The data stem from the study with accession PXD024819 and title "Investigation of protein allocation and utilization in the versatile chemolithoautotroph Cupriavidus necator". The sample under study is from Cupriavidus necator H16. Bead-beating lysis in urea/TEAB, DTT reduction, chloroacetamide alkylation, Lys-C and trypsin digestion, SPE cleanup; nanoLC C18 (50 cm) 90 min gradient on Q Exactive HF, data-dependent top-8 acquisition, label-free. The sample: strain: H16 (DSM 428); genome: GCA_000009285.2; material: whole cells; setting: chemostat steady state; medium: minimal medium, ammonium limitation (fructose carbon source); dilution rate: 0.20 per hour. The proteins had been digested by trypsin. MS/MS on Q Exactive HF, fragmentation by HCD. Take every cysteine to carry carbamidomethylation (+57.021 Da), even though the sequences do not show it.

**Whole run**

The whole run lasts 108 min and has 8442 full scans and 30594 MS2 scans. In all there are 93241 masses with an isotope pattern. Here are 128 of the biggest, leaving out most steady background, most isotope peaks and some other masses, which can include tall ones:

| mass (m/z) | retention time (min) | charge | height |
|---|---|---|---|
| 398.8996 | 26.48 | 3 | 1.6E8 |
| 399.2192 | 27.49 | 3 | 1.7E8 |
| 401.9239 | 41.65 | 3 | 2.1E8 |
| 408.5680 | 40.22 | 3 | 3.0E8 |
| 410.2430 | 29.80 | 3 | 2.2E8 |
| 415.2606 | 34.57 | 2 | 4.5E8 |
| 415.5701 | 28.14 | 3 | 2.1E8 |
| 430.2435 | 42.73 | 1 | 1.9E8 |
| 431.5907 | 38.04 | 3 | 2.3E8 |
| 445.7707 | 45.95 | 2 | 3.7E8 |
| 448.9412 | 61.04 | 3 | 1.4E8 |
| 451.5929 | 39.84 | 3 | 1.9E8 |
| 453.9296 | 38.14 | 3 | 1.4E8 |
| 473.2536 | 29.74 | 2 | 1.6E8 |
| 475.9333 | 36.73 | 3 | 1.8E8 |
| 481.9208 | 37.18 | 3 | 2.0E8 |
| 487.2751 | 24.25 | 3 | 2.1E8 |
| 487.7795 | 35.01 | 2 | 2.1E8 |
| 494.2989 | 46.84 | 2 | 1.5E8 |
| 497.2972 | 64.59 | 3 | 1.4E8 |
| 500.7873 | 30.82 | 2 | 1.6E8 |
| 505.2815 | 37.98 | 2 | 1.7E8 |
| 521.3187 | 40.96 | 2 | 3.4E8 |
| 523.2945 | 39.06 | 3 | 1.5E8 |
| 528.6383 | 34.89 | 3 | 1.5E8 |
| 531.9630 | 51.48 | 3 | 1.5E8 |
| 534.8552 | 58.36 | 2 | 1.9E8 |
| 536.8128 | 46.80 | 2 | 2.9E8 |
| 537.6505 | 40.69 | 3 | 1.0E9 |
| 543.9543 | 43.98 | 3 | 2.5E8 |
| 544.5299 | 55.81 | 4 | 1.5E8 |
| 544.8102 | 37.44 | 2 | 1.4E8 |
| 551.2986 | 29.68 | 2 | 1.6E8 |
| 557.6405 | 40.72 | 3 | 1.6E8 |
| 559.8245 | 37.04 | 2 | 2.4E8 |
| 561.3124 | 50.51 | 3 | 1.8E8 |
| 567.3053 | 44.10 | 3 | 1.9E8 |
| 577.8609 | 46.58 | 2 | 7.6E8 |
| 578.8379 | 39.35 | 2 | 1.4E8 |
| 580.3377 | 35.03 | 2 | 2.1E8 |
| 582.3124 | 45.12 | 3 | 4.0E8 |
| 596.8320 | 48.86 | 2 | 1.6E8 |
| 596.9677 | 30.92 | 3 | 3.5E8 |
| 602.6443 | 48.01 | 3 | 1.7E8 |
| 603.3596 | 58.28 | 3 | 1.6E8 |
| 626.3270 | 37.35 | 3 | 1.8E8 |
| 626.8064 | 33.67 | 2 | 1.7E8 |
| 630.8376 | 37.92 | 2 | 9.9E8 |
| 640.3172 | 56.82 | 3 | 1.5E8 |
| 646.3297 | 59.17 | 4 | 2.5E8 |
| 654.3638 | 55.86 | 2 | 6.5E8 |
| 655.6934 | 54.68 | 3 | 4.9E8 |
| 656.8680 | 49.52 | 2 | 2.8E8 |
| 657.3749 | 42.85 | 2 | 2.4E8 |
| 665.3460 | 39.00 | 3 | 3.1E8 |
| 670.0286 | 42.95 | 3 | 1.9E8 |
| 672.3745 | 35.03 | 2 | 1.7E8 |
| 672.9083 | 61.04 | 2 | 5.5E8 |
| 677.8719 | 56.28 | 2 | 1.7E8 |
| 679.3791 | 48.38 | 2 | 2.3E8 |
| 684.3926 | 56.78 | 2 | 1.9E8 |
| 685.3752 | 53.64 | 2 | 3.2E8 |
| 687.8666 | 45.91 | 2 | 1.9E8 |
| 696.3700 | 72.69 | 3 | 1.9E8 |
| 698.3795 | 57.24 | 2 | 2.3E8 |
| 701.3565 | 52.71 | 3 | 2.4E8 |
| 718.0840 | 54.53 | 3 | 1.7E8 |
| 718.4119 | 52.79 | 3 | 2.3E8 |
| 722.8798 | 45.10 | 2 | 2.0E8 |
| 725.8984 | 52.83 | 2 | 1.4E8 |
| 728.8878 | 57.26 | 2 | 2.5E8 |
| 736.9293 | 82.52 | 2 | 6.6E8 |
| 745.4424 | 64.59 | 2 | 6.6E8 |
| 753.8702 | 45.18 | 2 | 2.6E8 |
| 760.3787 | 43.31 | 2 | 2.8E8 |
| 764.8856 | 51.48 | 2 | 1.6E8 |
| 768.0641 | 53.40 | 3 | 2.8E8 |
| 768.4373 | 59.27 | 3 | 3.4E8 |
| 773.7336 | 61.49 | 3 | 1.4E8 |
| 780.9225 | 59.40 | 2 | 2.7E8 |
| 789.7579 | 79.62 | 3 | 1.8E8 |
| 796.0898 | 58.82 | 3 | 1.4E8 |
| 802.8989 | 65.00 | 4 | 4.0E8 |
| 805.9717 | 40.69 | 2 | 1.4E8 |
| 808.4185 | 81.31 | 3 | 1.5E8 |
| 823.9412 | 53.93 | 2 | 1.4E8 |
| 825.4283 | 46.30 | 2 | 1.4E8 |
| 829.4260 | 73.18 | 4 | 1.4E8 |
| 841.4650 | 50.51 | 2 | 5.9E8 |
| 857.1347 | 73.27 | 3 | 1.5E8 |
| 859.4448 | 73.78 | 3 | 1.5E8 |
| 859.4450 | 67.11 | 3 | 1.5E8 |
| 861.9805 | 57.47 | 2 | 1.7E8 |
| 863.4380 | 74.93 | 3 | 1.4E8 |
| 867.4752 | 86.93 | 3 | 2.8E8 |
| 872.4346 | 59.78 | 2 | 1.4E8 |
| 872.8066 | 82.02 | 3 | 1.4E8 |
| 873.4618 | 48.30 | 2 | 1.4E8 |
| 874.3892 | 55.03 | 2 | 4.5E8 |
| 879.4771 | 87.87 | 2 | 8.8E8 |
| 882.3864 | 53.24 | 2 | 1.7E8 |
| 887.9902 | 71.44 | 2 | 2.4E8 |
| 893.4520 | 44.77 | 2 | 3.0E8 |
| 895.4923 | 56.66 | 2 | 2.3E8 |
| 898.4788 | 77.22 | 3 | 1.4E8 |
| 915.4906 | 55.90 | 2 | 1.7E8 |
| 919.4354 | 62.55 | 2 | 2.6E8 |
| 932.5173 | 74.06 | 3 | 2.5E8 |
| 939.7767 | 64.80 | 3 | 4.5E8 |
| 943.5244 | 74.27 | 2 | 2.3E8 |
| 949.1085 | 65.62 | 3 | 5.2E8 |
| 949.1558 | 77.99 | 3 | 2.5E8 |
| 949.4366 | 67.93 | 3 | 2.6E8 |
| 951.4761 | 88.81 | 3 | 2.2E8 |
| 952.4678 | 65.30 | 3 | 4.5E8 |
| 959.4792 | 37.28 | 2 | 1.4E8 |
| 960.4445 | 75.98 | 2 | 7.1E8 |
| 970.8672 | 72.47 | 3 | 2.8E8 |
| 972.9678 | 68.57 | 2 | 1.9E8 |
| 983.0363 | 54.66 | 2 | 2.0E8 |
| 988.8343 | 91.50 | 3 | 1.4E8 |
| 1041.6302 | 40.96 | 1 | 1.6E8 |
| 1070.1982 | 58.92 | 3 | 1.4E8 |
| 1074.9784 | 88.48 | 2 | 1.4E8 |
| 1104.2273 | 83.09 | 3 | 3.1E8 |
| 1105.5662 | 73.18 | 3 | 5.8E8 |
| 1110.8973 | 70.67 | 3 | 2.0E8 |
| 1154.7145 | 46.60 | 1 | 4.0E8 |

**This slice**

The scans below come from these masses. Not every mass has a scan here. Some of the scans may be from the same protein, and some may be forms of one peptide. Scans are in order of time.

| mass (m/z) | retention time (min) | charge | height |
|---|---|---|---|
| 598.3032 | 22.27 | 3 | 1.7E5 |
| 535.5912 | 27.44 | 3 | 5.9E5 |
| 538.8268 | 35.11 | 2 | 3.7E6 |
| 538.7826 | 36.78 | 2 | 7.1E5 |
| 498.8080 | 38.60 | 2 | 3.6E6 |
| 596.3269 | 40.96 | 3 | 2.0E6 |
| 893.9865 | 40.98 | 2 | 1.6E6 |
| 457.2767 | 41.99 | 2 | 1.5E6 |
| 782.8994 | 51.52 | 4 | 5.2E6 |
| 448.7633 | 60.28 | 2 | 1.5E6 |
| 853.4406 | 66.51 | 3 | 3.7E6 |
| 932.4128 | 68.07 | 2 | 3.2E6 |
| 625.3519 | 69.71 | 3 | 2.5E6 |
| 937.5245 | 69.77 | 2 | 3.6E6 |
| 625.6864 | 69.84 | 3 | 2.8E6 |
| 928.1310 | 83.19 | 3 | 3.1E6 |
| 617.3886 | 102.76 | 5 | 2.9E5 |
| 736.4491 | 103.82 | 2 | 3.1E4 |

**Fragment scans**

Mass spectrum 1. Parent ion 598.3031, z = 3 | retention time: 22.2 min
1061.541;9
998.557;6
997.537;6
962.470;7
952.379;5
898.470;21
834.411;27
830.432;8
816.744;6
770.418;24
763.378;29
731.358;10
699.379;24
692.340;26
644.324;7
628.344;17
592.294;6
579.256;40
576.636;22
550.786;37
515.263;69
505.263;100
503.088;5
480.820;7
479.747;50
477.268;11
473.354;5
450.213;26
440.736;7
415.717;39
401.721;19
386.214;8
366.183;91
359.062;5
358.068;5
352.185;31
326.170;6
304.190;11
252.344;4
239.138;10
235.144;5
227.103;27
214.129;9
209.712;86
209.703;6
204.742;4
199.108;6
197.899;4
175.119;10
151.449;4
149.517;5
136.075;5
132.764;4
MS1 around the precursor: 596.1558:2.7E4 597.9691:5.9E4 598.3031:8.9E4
Best match: GRPGHPEVQAAIEGAM[Oxidation]R picked at isotope +1
Probability: 99%
Other possibilities: nothing close
From: Hydroxypyruvate/pyruvate aldolase (H16_B1180, Q0K203)
Fragment assignments:
  175.119 y1
  199.108 PE-CO internal
  214.129 b2
  227.103 PE internal
  326.170 PEV internal
  366.183 b7++
  386.214 y4-CH4SO
  415.717 b8++
  450.213 y4
  477.268 a5
  479.747 b9++
  505.263 b5
  515.263 b10++
  550.786 b11++
  576.636 precursor-CH4SO+++
  579.256 y5
  592.294 precursor-NH3+++
  628.344 y6-CH4SO
  644.324 y12++
  692.340 y6
  699.379 y7-CH4SO
  731.358 b7
  763.378 y7
  770.418 y8-CH4SO
  830.432 b8
  834.411 y8
  898.470 y9-CH4SO
  962.470 y9
  997.537 y10-CH4SO
  1061.541 y10

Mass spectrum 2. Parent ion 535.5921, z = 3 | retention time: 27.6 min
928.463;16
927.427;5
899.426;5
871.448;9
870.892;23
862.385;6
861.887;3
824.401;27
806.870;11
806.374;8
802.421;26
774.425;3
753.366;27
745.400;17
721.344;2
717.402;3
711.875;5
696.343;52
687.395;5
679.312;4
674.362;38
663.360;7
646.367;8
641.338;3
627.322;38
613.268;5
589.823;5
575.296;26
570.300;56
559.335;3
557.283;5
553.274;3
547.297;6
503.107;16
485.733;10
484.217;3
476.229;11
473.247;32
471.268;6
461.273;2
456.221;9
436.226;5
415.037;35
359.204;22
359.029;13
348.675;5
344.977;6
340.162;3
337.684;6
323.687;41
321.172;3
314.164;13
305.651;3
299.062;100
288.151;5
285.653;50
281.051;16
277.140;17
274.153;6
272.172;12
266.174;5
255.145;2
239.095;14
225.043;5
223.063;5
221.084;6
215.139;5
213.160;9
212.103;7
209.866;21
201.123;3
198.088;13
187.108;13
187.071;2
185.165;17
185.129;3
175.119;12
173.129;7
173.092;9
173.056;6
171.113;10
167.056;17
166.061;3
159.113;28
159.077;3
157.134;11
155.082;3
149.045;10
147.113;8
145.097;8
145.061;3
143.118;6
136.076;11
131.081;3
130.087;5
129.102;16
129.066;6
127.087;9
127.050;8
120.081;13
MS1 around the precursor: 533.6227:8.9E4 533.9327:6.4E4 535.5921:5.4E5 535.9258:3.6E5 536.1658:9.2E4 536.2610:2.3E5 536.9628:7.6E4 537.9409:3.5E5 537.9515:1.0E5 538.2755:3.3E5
Best match: no reliable match

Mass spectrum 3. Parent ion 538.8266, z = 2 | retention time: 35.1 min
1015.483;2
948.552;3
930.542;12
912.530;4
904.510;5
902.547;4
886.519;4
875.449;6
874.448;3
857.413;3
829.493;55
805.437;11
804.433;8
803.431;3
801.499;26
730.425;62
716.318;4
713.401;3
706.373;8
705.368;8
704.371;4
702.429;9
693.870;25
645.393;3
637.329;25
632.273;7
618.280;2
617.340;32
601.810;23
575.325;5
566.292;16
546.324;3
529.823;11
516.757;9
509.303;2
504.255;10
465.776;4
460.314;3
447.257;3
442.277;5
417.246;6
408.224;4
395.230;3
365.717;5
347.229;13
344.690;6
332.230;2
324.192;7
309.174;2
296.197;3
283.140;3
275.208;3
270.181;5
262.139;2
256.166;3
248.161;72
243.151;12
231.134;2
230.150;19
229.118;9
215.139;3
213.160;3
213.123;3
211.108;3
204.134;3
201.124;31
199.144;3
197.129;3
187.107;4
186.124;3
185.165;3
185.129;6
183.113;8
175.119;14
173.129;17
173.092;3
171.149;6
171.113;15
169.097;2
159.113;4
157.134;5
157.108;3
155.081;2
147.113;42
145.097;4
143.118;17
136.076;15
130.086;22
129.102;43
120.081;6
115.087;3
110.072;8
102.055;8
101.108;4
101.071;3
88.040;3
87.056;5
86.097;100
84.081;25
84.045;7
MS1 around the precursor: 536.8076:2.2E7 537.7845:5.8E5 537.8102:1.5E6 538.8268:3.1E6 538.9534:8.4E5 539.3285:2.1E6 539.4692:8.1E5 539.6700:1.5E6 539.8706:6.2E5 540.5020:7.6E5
Best match: RAFELLVTK
Probability: 99%
Other possibilities: nothing close
From: RNA polymerase sigma factor (rpoE1, Q0K8M5)
Fragment assignments:
  84.045 imm E-H2O
  84.081 imm K-NH3
  86.097 imm L/I
  101.108 imm K
  102.055 imm E
  120.081 imm F
  129.102 y1-H2O
  130.086 y1-NH3
  147.113 y1
  173.129 VT-CO internal
  183.113 VT-H2O internal
  185.165 LV-CO internal
  201.124 VT internal
  213.160 LV internal
  230.150 y2-H2O
  231.134 y2-NH3
  248.161 y2
  309.174 b5++
  347.229 y3
  365.717 b6++
  460.314 y4
  465.776 b8++
  504.255 b4
  529.823 precursor-H2O++
  617.340 b5
  702.429 a6
  713.401 b6-NH3
  730.425 b6
  801.499 a7
  829.493 b7
  902.547 a8
  912.530 b8-H2O
  930.542 b8

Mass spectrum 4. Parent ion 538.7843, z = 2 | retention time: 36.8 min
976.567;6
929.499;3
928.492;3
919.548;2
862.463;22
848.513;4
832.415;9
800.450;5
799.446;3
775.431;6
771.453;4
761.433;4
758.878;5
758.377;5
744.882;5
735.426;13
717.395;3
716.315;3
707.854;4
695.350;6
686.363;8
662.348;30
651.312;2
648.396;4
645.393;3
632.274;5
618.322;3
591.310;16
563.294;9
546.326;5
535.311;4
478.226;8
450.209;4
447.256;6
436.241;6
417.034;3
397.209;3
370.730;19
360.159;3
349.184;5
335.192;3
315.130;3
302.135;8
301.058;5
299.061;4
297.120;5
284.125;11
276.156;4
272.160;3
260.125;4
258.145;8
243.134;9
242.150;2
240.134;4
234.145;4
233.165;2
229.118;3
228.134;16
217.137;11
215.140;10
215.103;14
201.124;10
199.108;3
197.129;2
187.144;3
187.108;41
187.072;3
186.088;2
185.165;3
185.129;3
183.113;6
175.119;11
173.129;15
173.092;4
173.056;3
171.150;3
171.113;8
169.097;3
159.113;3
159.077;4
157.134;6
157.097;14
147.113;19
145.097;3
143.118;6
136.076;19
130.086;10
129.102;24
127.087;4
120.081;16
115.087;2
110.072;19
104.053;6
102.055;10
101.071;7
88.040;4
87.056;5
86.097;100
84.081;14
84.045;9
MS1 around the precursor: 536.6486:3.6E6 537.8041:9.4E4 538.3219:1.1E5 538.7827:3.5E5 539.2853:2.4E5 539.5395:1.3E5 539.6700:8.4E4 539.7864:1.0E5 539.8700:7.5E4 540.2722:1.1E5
Best match: DVSLALESSR
Probability: 99%
Other possibilities: nothing close
From: Dihydrofolate reductase (folA1, Q0KAM8)
Fragment assignments:
  84.045 imm E-H2O
  86.097 imm L/I
  88.040 a1
  102.055 imm E
  175.119 y1
  187.108 a2
  215.103 b2
  272.160 SLA internal
  284.125 b3-H2O
  302.135 b3
  349.184 y3
  397.209 b4-H2O
  478.226 y4
  591.310 y5
  662.348 y6
  775.431 y7
  862.463 y8
Apparently also in the isolation window: VGALSIVTTSK (2+), giving y1 147.113, b2 157.097, b3 228.134, y2 234.145, y3 335.192, y4 436.241, y5 535.311, y6 648.396, y7 735.426, y8 848.513, y9 919.548, y10 976.567

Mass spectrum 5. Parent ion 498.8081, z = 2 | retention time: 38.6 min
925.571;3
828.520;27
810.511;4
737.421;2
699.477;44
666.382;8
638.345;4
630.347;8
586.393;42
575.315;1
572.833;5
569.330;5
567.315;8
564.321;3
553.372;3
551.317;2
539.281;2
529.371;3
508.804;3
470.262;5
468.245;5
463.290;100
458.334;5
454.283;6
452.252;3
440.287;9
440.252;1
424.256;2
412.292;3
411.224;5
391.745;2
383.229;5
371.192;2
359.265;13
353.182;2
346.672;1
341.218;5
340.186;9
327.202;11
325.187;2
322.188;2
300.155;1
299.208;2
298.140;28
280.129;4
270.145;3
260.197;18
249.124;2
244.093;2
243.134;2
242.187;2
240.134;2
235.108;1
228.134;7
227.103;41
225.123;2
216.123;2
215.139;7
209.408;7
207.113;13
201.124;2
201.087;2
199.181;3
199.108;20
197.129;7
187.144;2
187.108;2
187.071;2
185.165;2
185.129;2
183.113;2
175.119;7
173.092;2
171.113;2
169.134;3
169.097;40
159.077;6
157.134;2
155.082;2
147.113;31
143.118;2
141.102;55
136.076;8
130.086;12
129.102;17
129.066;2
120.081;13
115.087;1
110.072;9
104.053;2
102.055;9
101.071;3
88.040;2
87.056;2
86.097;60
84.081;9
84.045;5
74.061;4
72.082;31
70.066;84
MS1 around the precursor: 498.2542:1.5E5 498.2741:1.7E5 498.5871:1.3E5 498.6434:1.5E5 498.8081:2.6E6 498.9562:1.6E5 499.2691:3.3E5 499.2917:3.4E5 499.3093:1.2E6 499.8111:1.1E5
Best match: unassigned

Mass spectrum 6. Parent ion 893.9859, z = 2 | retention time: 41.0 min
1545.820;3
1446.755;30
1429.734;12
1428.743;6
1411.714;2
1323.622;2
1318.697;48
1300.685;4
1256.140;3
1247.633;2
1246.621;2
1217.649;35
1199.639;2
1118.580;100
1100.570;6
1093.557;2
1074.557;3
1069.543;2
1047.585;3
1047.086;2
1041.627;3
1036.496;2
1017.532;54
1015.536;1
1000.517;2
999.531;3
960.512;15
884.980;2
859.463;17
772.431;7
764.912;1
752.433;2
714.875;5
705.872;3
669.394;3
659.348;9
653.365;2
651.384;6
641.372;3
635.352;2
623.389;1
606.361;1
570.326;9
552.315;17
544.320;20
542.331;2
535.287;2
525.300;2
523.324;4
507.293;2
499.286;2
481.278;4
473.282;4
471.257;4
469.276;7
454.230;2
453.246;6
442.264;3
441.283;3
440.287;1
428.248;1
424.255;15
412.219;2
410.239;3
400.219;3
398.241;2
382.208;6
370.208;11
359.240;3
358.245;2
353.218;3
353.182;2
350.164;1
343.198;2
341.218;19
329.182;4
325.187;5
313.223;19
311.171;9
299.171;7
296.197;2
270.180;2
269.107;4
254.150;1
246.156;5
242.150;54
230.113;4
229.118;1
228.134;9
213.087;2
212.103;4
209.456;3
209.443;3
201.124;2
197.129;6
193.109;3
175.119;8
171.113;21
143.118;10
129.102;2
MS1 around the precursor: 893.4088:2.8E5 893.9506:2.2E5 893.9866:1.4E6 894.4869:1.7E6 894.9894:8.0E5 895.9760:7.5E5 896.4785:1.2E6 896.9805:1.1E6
Best match: VAAVQTVTGTSLDANLAR
Probability: 99%
Other possibilities: nothing close
From: Carbon-nitrogen hydrolase family protein (nit, Q0KCK5)
Fragment assignments:
  143.118 a2
  171.113 b2
  175.119 y1
  201.124 TV internal
  212.103 QT-H2O internal
  228.134 VQ internal
  229.118 LD internal
  230.113 QT internal
  242.150 b3
  246.156 y2
  299.171 AVQ internal
  311.171 VQT-H2O internal
  313.223 a4
  329.182 VQT internal
  341.218 b4
  359.240 y3
  370.208 AAVQ internal
  400.219 AVQT internal
  428.248 VQTV internal
  441.283 a5
  469.276 b5
  473.282 y4
  542.331 a6
  544.320 y5
  552.315 b6-H2O
  570.326 b6
  651.384 b7-H2O
  659.348 y6
  669.394 b7
  714.875 y14-H2O++
  752.433 b8-H2O
  772.431 y7
  859.463 y8
  884.980 precursor-H2O++
  960.512 y9
  999.531 y10-H2O
  1015.536 b11
  1017.532 y10
  1100.570 y11-H2O
  1118.580 y11
  1199.639 y12-H2O
  1217.649 y12
  1300.685 y13-H2O
  1318.697 y13
  1411.714 b15-NH3
  1428.743 b15
  1429.734 y14-NH3
  1446.755 y14
  1545.820 y15

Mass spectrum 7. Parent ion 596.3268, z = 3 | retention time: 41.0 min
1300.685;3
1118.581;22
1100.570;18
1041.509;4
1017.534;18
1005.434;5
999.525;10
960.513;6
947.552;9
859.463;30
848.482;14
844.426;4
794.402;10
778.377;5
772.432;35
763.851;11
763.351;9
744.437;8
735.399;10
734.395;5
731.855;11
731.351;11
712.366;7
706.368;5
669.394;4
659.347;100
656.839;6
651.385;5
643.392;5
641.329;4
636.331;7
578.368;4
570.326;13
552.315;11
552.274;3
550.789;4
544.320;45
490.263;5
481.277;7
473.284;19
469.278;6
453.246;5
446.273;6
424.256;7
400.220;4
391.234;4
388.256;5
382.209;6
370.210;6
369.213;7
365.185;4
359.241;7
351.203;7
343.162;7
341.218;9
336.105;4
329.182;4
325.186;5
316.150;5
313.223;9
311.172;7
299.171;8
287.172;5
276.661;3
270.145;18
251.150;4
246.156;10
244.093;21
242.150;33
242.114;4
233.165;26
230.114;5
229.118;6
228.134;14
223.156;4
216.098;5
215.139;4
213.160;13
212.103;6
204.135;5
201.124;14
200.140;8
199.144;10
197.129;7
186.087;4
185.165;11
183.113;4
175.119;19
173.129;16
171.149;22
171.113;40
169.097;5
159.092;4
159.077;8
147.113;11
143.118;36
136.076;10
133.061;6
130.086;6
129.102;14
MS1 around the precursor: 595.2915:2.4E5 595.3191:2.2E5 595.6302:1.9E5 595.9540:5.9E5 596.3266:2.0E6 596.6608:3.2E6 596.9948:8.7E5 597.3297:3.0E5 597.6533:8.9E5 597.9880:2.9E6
The same neutral mass as scan 6, at another charge and at about the same time. Recurring here: scan 6's y4, y5, y6, y7, y8, y9, y10 and y11.
Best match: VAAVQTVTGTSLDANLAR
Probability: 99%
Other possibilities: nothing close
From: Carbon-nitrogen hydrolase family protein (nit, Q0KCK5)
Fragment assignments:
  143.118 a2
  159.077 TG internal
  171.113 b2
  173.129 TV-CO internal
  175.119 y1
  183.113 TV-H2O internal
  186.087 AN internal
  200.140 VQ-CO internal
  201.124 TV internal
  212.103 QT-H2O internal
  228.134 VQ internal
  229.118 LD internal
  230.114 QT internal
  242.150 b3
  246.156 y2
  299.171 AVQ internal
  311.172 VQT-H2O internal
  313.223 a4
  316.150 SLD internal
  329.182 VQT internal
  341.218 b4
  359.241 y3
  370.210 AAVQ internal
  400.220 AVQT internal
  469.278 b5
  473.284 y4
  544.320 y5
  550.789 y11-H2O++
  552.315 b6-H2O
  570.326 b6
  651.385 b7-H2O
  659.347 y6
  669.394 b7
  772.432 y7
  859.463 y8
  960.513 y9
  999.525 y10-H2O
  1017.534 y10
  1100.570 y11-H2O
  1118.581 y11
  1300.685 y13-H2O

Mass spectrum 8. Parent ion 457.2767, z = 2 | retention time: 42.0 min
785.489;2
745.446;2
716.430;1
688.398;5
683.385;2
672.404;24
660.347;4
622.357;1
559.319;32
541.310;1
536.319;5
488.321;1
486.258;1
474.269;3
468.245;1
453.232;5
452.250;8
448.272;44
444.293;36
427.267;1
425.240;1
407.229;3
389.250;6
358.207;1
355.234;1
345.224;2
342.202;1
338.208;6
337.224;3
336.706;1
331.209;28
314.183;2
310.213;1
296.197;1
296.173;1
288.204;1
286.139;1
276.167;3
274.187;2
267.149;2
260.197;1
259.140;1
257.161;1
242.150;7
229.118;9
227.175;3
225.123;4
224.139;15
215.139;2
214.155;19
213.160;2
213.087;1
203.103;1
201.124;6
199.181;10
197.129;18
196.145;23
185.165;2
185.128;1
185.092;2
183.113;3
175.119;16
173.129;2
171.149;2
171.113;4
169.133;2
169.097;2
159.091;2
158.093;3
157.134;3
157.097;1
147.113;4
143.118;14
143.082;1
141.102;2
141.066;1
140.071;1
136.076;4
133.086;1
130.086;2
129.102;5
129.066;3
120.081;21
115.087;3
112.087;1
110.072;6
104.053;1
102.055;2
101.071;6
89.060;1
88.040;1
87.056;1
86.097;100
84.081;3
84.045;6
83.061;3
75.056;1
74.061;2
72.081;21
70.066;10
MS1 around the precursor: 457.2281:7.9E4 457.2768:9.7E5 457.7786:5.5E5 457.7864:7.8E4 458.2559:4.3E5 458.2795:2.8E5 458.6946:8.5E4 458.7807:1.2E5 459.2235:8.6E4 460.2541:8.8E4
Best match: QLLDIGVR
Probability: 99%
Other possibilities: nothing close
From: Hydroxypyruvate/pyruvate aldolase (H16_B1180, Q0K203)
Fragment assignments:
  72.081 imm V
  84.045 imm Q-NH3
  86.097 imm L/I
  88.040 imm D
  101.071 a1
  112.087 imm R-NH3
  129.102 GV-CO internal
  143.118 IG-CO internal
  157.097 GV internal
  158.093 y1-NH3
  171.113 IG internal
  175.119 y1
  199.181 LL-CO internal
  201.124 LD-CO internal
  214.155 a2
  224.139 b2-H2O
  225.123 b2-NH3
  227.175 LL internal
  229.118 LD internal
  242.150 b2
  257.161 y2-NH3
  274.187 y2
  286.139 DIG internal
  314.183 y3-NH3
  331.209 y3
  336.706 y6++
  337.224 b3-H2O
  338.208 b3-NH3
  342.202 LLD internal
  355.234 b3
  427.267 y4-NH3
  444.293 y4
  448.272 precursor-H2O++
  452.250 b4-H2O
  453.232 b4-NH3
  541.310 y5-H2O
  559.319 y5
  622.357 b6-H2O
  672.404 y6
  785.489 y7

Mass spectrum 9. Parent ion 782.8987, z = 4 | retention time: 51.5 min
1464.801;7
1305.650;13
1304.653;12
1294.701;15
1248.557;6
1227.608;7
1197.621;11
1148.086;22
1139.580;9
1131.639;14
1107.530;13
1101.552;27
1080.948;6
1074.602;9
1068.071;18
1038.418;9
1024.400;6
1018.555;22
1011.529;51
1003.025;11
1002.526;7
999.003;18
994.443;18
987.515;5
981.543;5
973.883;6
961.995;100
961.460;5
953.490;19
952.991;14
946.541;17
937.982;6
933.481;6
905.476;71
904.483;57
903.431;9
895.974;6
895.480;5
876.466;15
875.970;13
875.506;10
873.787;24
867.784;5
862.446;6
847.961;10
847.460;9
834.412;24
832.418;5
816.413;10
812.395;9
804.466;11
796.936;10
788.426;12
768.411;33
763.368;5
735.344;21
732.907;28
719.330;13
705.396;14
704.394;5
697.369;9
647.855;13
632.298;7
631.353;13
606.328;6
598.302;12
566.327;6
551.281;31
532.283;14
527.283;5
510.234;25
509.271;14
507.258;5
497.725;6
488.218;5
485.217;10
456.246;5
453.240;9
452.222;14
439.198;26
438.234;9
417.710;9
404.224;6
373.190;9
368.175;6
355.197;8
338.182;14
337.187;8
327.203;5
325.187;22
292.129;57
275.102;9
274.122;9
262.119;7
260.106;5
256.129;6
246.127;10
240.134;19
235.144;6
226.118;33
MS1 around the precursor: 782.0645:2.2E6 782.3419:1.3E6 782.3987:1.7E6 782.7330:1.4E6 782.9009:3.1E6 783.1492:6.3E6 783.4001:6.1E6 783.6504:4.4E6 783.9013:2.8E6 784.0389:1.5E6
Best match: YQFAPQVCLVDGGTQGLYLIHHVQAASR
Probability: 99%
Other possibilities: nothing close
From: HyaD/HybD family hydrogenase maturation endopeptidase (hybD, A0AAF1D563)
Fragment assignments:
  226.118 PQ internal
  260.106 VC internal
  274.122 b2-H2O
  275.102 b2-NH3
  292.129 b2
  325.187 PQV internal
  373.190 VCL internal
  404.224 y4
  439.198 b3
  453.240 y8++
  485.217 PQVC internal
  488.218 CLVD internal
  510.234 b4
  532.283 y5
  566.327 y10++
  598.302 PQVCL internal
  631.353 y6
  647.855 y11++
  697.369 PQVCLV internal
  704.394 y12++
  732.907 y13++
  735.344 b6
  768.411 y7
  788.426 y14-NH3++
  796.936 y14++
  834.412 b7
  847.460 y15++
  847.961 y15++ isotope
  873.787 y24+++
  875.970 y16++
  876.466 y16++ isotope
  895.480 y17-H2O++
  895.974 y17-NH3++
  904.483 y17++
  905.476 y8
  952.991 y18-H2O++
  953.490 y18-NH3++
  961.995 y18++
  994.443 b8
  1002.526 y19-H2O++
  1003.025 y19-NH3++
  1011.529 y19++
  1018.555 y9
  1068.071 y20++
  1107.530 b9
  1131.639 y10
  1139.580 y21-NH3++
  1148.086 y21++
  1197.621 y22++
  1294.701 y11
  1464.801 y13

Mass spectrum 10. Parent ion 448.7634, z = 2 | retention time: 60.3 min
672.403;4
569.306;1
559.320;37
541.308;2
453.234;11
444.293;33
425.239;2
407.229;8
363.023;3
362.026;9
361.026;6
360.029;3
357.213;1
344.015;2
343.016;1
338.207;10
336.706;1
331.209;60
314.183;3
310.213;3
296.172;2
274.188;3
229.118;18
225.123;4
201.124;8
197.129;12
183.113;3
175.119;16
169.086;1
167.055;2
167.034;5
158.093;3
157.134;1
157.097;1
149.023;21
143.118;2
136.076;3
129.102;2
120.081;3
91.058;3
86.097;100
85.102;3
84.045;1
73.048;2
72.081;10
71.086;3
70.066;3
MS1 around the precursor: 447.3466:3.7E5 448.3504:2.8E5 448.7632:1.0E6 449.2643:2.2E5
Compared with scan 8, the neutral mass is about 17.03 Da lighter. Shared peaks include scan 8's y1, y2, y3, y4, y5, y6 and y6++. Moved by the same mass: scan 8's b2 to 225.123, b3 to 338.207.
Best match: [Gln->pyro-Glu]-QLLDIGVR
Probability: 99%
Other possibilities: nothing close
From: Hydroxypyruvate/pyruvate aldolase (H16_B1180, Q0K203)
Fragment assignments:
  72.081 imm V
  84.045 a1
  86.097 imm L/I
  129.102 GV-CO internal
  157.097 GV internal
  158.093 y1-NH3
  175.119 y1
  197.129 a2
  201.124 LD-CO internal
  225.123 b2
  229.118 LD internal
  274.188 y2
  310.213 a3
  314.183 y3-NH3
  331.209 y3
  336.706 y6++
  338.207 b3
  425.239 a4
  444.293 y4
  453.234 b4
  541.308 y5-H2O
  559.320 y5
  672.403 y6

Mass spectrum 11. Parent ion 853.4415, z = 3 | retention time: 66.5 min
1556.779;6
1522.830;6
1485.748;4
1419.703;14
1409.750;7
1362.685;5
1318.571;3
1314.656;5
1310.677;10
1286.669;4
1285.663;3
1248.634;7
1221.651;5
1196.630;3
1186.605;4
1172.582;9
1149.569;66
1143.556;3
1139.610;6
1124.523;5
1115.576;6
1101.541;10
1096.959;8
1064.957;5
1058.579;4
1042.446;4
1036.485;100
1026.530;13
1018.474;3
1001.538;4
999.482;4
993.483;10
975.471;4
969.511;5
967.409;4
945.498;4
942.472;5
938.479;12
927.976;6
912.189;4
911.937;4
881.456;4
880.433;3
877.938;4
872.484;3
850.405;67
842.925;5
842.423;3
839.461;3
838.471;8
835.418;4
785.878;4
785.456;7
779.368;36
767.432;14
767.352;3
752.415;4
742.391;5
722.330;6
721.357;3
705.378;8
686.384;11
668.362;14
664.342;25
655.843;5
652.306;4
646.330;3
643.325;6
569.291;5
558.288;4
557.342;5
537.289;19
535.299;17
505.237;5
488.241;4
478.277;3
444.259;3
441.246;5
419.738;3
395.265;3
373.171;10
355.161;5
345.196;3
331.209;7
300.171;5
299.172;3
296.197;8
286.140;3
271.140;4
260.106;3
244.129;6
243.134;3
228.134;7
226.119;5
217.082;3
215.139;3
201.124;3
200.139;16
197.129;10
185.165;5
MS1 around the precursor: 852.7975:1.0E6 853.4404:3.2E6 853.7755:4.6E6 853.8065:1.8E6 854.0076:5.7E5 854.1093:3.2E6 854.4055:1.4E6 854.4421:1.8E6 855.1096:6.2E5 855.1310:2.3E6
Best match: DKEPVVVAMGIGNVLWADEGFGVR
Probability: 99%
Other possibilities: nothing close
From: HyaD/HybD family hydrogenase maturation endopeptidase (hybD, A0AAF1D563)
Fragment assignments:
  197.129 PV internal
  226.119 b2-H2O
  228.134 GIG internal
  244.129 b2
  260.106 AMG internal
  271.140 GNV internal
  296.197 PVV internal
  300.171 LW internal
  331.209 y3
  355.161 b3-H2O
  373.171 b3
  395.265 PVVV internal
  419.738 b8++
  478.277 y4
  535.299 y5
  569.291 b5
  646.330 y6-H2O
  655.843 b13++
  664.342 y6
  668.362 b6
  705.378 b14++
  767.432 b7
  779.368 y7
  838.471 b8
  850.405 y8
  969.511 b9
  1018.474 y9-H2O
  1026.530 b10
  1036.485 y9
  1139.610 b11
  1149.569 y10
  1196.630 b12
  1248.634 y11
  1310.677 b13
  1362.685 y12
  1409.750 b14
  1419.703 y13
  1522.830 b15
Apparently also in the isolation window: RSSLIEVSEGGAQMLGQIAAELAYGEGLQAHAR (4+), giving b4 444.259, b5 557.342, b6 686.384, y7 752.415, b7 785.456, b8 872.484, y8 881.456, y9 938.479, y10 1101.541, b11 1115.576, y11 1172.582, b12 1186.605, y12 1285.663, y14 1485.748, y15 1556.779

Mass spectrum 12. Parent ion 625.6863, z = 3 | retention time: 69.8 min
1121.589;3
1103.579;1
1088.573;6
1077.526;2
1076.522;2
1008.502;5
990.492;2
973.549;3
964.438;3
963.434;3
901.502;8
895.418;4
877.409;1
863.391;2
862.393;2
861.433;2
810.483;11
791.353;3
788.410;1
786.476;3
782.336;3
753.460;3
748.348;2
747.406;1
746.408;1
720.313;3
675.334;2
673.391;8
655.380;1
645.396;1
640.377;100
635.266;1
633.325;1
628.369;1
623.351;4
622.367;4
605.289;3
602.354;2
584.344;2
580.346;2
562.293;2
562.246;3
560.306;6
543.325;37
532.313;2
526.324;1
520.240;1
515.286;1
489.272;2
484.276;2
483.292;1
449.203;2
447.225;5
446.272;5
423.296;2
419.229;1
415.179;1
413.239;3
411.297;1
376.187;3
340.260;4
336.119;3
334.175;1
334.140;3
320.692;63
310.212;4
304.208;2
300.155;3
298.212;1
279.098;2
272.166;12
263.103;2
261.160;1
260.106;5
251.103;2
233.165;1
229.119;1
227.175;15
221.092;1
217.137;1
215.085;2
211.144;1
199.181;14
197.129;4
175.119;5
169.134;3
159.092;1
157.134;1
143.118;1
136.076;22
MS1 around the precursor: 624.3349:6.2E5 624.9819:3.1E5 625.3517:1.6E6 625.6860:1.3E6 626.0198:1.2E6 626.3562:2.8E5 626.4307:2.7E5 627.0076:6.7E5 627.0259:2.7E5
Best match: LLIFDAIDYGLPPGTLR picked at isotope +1
Probability: 99%
Other possibilities: nothing close
From: HyaD/HybD family hydrogenase maturation endopeptidase (hybD, A0AAF1D563)
Fragment assignments:
  136.076 imm Y
  175.119 y1
  199.181 a2
  211.144 LP internal
  221.092 YG internal
  227.175 b2
  229.119 ID internal
  233.165 IF-CO internal
  251.103 DY-CO internal
  261.160 IF internal
  263.103 FD internal
  272.166 y5++
  279.098 DY internal
  300.155 DAI internal
  320.692 y6++
  334.140 FDA internal
  334.175 YGL internal
  336.119 DYG internal
  340.260 b3
  376.187 IFD internal
  415.179 DAID internal
  446.272 y4
  447.225 IFDA internal
  449.203 IDYG internal
  489.272 LIFD internal
  543.325 y5
  584.344 b5-H2O
  602.354 b5
  622.367 y6-H2O
  623.351 y6-NH3
  640.377 y6
  645.396 a6
  655.380 b6-H2O
  673.391 b6
  753.460 y7
  786.476 b7
  810.483 y8
  901.502 b8
  973.549 y9
  1088.573 y10
  1103.579 b10-H2O
  1121.589 b10

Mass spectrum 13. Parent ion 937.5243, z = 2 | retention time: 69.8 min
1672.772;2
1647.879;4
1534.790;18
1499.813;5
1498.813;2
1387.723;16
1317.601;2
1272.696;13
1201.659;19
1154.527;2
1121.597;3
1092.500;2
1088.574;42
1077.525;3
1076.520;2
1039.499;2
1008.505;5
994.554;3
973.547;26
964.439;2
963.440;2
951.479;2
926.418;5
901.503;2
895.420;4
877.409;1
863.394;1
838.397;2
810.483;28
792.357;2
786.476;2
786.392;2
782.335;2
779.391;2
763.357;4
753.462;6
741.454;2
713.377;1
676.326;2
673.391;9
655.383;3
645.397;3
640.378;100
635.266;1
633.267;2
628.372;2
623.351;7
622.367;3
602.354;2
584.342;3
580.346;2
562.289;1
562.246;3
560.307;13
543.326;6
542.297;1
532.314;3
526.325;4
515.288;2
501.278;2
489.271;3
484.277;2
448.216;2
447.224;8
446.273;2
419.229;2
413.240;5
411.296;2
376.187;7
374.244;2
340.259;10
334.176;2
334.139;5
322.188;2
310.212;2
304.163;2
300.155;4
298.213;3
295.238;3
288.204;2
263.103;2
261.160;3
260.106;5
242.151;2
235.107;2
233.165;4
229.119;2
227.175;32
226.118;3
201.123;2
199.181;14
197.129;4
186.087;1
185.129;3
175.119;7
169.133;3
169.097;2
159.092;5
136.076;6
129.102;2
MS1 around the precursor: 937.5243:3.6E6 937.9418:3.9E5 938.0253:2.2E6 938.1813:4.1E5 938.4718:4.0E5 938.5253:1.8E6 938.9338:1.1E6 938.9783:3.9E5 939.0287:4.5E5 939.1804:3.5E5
Best match: LLIFDAIDYGLPPGTLR
Probability: 99%
Other possibilities: nothing close
From: HyaD/HybD family hydrogenase maturation endopeptidase (hybD, A0AAF1D563)
Fragment assignments:
  136.076 imm Y
  175.119 y1
  185.129 AI internal
  199.181 a2
  201.123 ID-CO internal
  227.175 b2
  229.119 ID internal
  233.165 IF-CO internal
  235.107 FD-CO internal
  261.160 IF internal
  263.103 FD internal
  288.204 y2
  300.155 DAI internal
  334.139 FDA internal
  334.176 YGL internal
  340.259 b3
  374.244 LIF internal
  376.187 IFD internal
  446.273 y4
  447.224 IFDA internal
  489.271 LIFD internal
  543.326 y5
  584.342 b5-H2O
  602.354 b5
  622.367 y6-H2O
  623.351 y6-NH3
  640.378 y6
  645.397 a6
  655.383 b6-H2O
  673.391 b6
  753.462 y7
  786.476 b7
  810.483 y8
  901.503 b8
  973.547 y9
  1088.574 y10
  1121.597 b10
  1201.659 y11
  1272.696 y12
  1387.723 y13
  1534.790 y14
  1647.879 y15

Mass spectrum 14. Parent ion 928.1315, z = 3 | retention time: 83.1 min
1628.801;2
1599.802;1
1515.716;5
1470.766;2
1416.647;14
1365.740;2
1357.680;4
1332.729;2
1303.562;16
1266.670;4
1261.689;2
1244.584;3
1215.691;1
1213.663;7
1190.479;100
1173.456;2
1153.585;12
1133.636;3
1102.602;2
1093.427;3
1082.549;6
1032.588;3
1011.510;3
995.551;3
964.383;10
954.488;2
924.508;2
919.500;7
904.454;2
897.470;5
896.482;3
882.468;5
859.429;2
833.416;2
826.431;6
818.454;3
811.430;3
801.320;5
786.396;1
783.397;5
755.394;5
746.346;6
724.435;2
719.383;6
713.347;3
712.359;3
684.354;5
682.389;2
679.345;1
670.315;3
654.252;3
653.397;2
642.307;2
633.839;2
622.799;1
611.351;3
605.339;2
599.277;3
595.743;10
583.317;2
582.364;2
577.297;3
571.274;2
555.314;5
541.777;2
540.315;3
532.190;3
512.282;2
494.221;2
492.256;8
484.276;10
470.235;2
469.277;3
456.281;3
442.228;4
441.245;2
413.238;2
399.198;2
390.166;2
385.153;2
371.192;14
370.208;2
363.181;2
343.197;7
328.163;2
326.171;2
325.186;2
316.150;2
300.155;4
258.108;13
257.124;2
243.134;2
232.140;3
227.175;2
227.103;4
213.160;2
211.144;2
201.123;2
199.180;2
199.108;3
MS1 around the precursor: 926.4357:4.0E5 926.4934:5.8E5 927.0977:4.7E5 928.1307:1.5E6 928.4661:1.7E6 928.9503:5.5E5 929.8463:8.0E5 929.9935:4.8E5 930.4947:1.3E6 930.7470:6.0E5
Best match: ADALIAEAAAGGAALVLLPEYFCMMGR picked at isotope +1
Probability: 99%
Other possibilities: nothing close
From: Carbon-nitrogen hydrolase family protein (nit, Q0KCK5)
Fragment assignments:
  199.108 PE-CO internal
  199.180 LI-CO internal
  211.144 LP internal
  213.160 LV internal
  227.103 PE internal
  227.175 LI internal
  232.140 y2
  257.124 AAGG internal
  258.108 b3
  300.155 DAL internal
  343.197 a4
  363.181 y3
  371.192 b4
  390.166 PEY internal
  413.238 DALI internal
  456.281 a5
  484.276 b5
  494.221 y4
  555.314 b6
  595.743 y9++
  654.252 y5
  684.354 b7
  755.394 b8
  801.320 y6
  826.431 b9
  897.470 b10
  954.488 b11
  964.383 y7
  1011.510 b12
  1082.549 b13
  1093.427 y8
  1153.585 b14
  1173.456 y9-NH3
  1190.479 y9
  1266.670 b15
  1303.562 y10
  1365.740 b16
  1416.647 y11
  1515.716 y12
  1628.801 y13

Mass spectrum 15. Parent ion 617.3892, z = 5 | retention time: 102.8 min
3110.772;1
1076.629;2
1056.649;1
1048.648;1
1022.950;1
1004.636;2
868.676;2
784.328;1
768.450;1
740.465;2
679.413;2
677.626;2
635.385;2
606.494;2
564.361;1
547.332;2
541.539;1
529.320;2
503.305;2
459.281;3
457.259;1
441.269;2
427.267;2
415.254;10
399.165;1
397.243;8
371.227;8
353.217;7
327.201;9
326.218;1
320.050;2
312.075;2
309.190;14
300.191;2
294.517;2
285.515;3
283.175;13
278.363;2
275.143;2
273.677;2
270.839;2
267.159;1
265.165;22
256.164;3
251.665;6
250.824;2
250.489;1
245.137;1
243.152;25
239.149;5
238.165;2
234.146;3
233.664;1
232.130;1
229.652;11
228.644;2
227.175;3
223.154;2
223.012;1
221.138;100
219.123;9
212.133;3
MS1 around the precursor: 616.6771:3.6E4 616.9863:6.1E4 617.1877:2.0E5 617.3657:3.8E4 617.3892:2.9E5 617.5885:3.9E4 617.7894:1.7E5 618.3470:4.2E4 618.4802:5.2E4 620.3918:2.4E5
Best match: unidentified

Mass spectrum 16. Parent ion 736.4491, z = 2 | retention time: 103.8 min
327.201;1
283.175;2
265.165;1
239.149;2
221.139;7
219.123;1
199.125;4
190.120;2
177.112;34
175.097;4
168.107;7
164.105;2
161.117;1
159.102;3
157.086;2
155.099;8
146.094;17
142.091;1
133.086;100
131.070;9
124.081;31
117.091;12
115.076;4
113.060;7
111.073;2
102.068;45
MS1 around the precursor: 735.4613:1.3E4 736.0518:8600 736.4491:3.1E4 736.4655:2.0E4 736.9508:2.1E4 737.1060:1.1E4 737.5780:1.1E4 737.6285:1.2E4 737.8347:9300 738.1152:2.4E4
Best match: no confident match

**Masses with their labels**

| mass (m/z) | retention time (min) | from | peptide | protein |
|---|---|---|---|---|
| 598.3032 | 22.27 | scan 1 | GRPGHPEVQAAIEGAM[Oxidation]R picked at isotope +1 | H16_B1180 |
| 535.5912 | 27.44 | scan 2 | unknown | - |
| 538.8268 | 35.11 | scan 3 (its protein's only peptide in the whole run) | RAFELLVTK | rpoE1 (rests on one peptide) |
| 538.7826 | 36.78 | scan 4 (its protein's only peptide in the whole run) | DVSLALESSR | folA1 (rests on one peptide) |
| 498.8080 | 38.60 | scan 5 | unknown | - |
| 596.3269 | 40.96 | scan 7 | VAAVQTVTGTSLDANLAR | nit |
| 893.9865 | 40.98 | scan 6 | VAAVQTVTGTSLDANLAR | nit |
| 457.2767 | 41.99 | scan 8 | QLLDIGVR | H16_B1180 |
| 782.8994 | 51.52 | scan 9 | YQFAPQVCLVDGGTQGLYLIHHVQAASR | hybD |
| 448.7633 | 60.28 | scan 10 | [Gln->pyro-Glu]-QLLDIGVR | H16_B1180 |
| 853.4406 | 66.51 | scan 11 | DKEPVVVAMGIGNVLWADEGFGVR | hybD |
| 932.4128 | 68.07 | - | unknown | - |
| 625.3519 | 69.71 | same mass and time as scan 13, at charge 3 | LLIFDAIDYGLPPGTLR | hybD |
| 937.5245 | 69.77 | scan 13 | LLIFDAIDYGLPPGTLR | hybD |
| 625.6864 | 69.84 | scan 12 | LLIFDAIDYGLPPGTLR picked at isotope +1 | hybD |
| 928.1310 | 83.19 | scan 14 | ADALIAEAAAGGAALVLLPEYFCMMGR picked at isotope +1 | nit |
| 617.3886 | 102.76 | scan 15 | unknown | - |
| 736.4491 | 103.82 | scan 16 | unknown | - |

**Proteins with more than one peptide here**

- Scans 1, 8 and 10: 2 peptides of Hydroxypyruvate/pyruvate aldolase (H16_B1180, Q0K203). These scans cover residues 83-90 and 186-202 of its 269 residues.
- Scans 6, 7 and 14: 2 peptides of Carbon-nitrogen hydrolase family protein (nit, Q0KCK5). These scans cover residues 12-56 of its 276 residues.
- Scans 9, 11, 12 and 13: 3 peptides of HyaD/HybD family hydrogenase maturation endopeptidase (hybD, A0AAF1D563). These scans cover residues 20-43 and 52-96 of its 225 residues.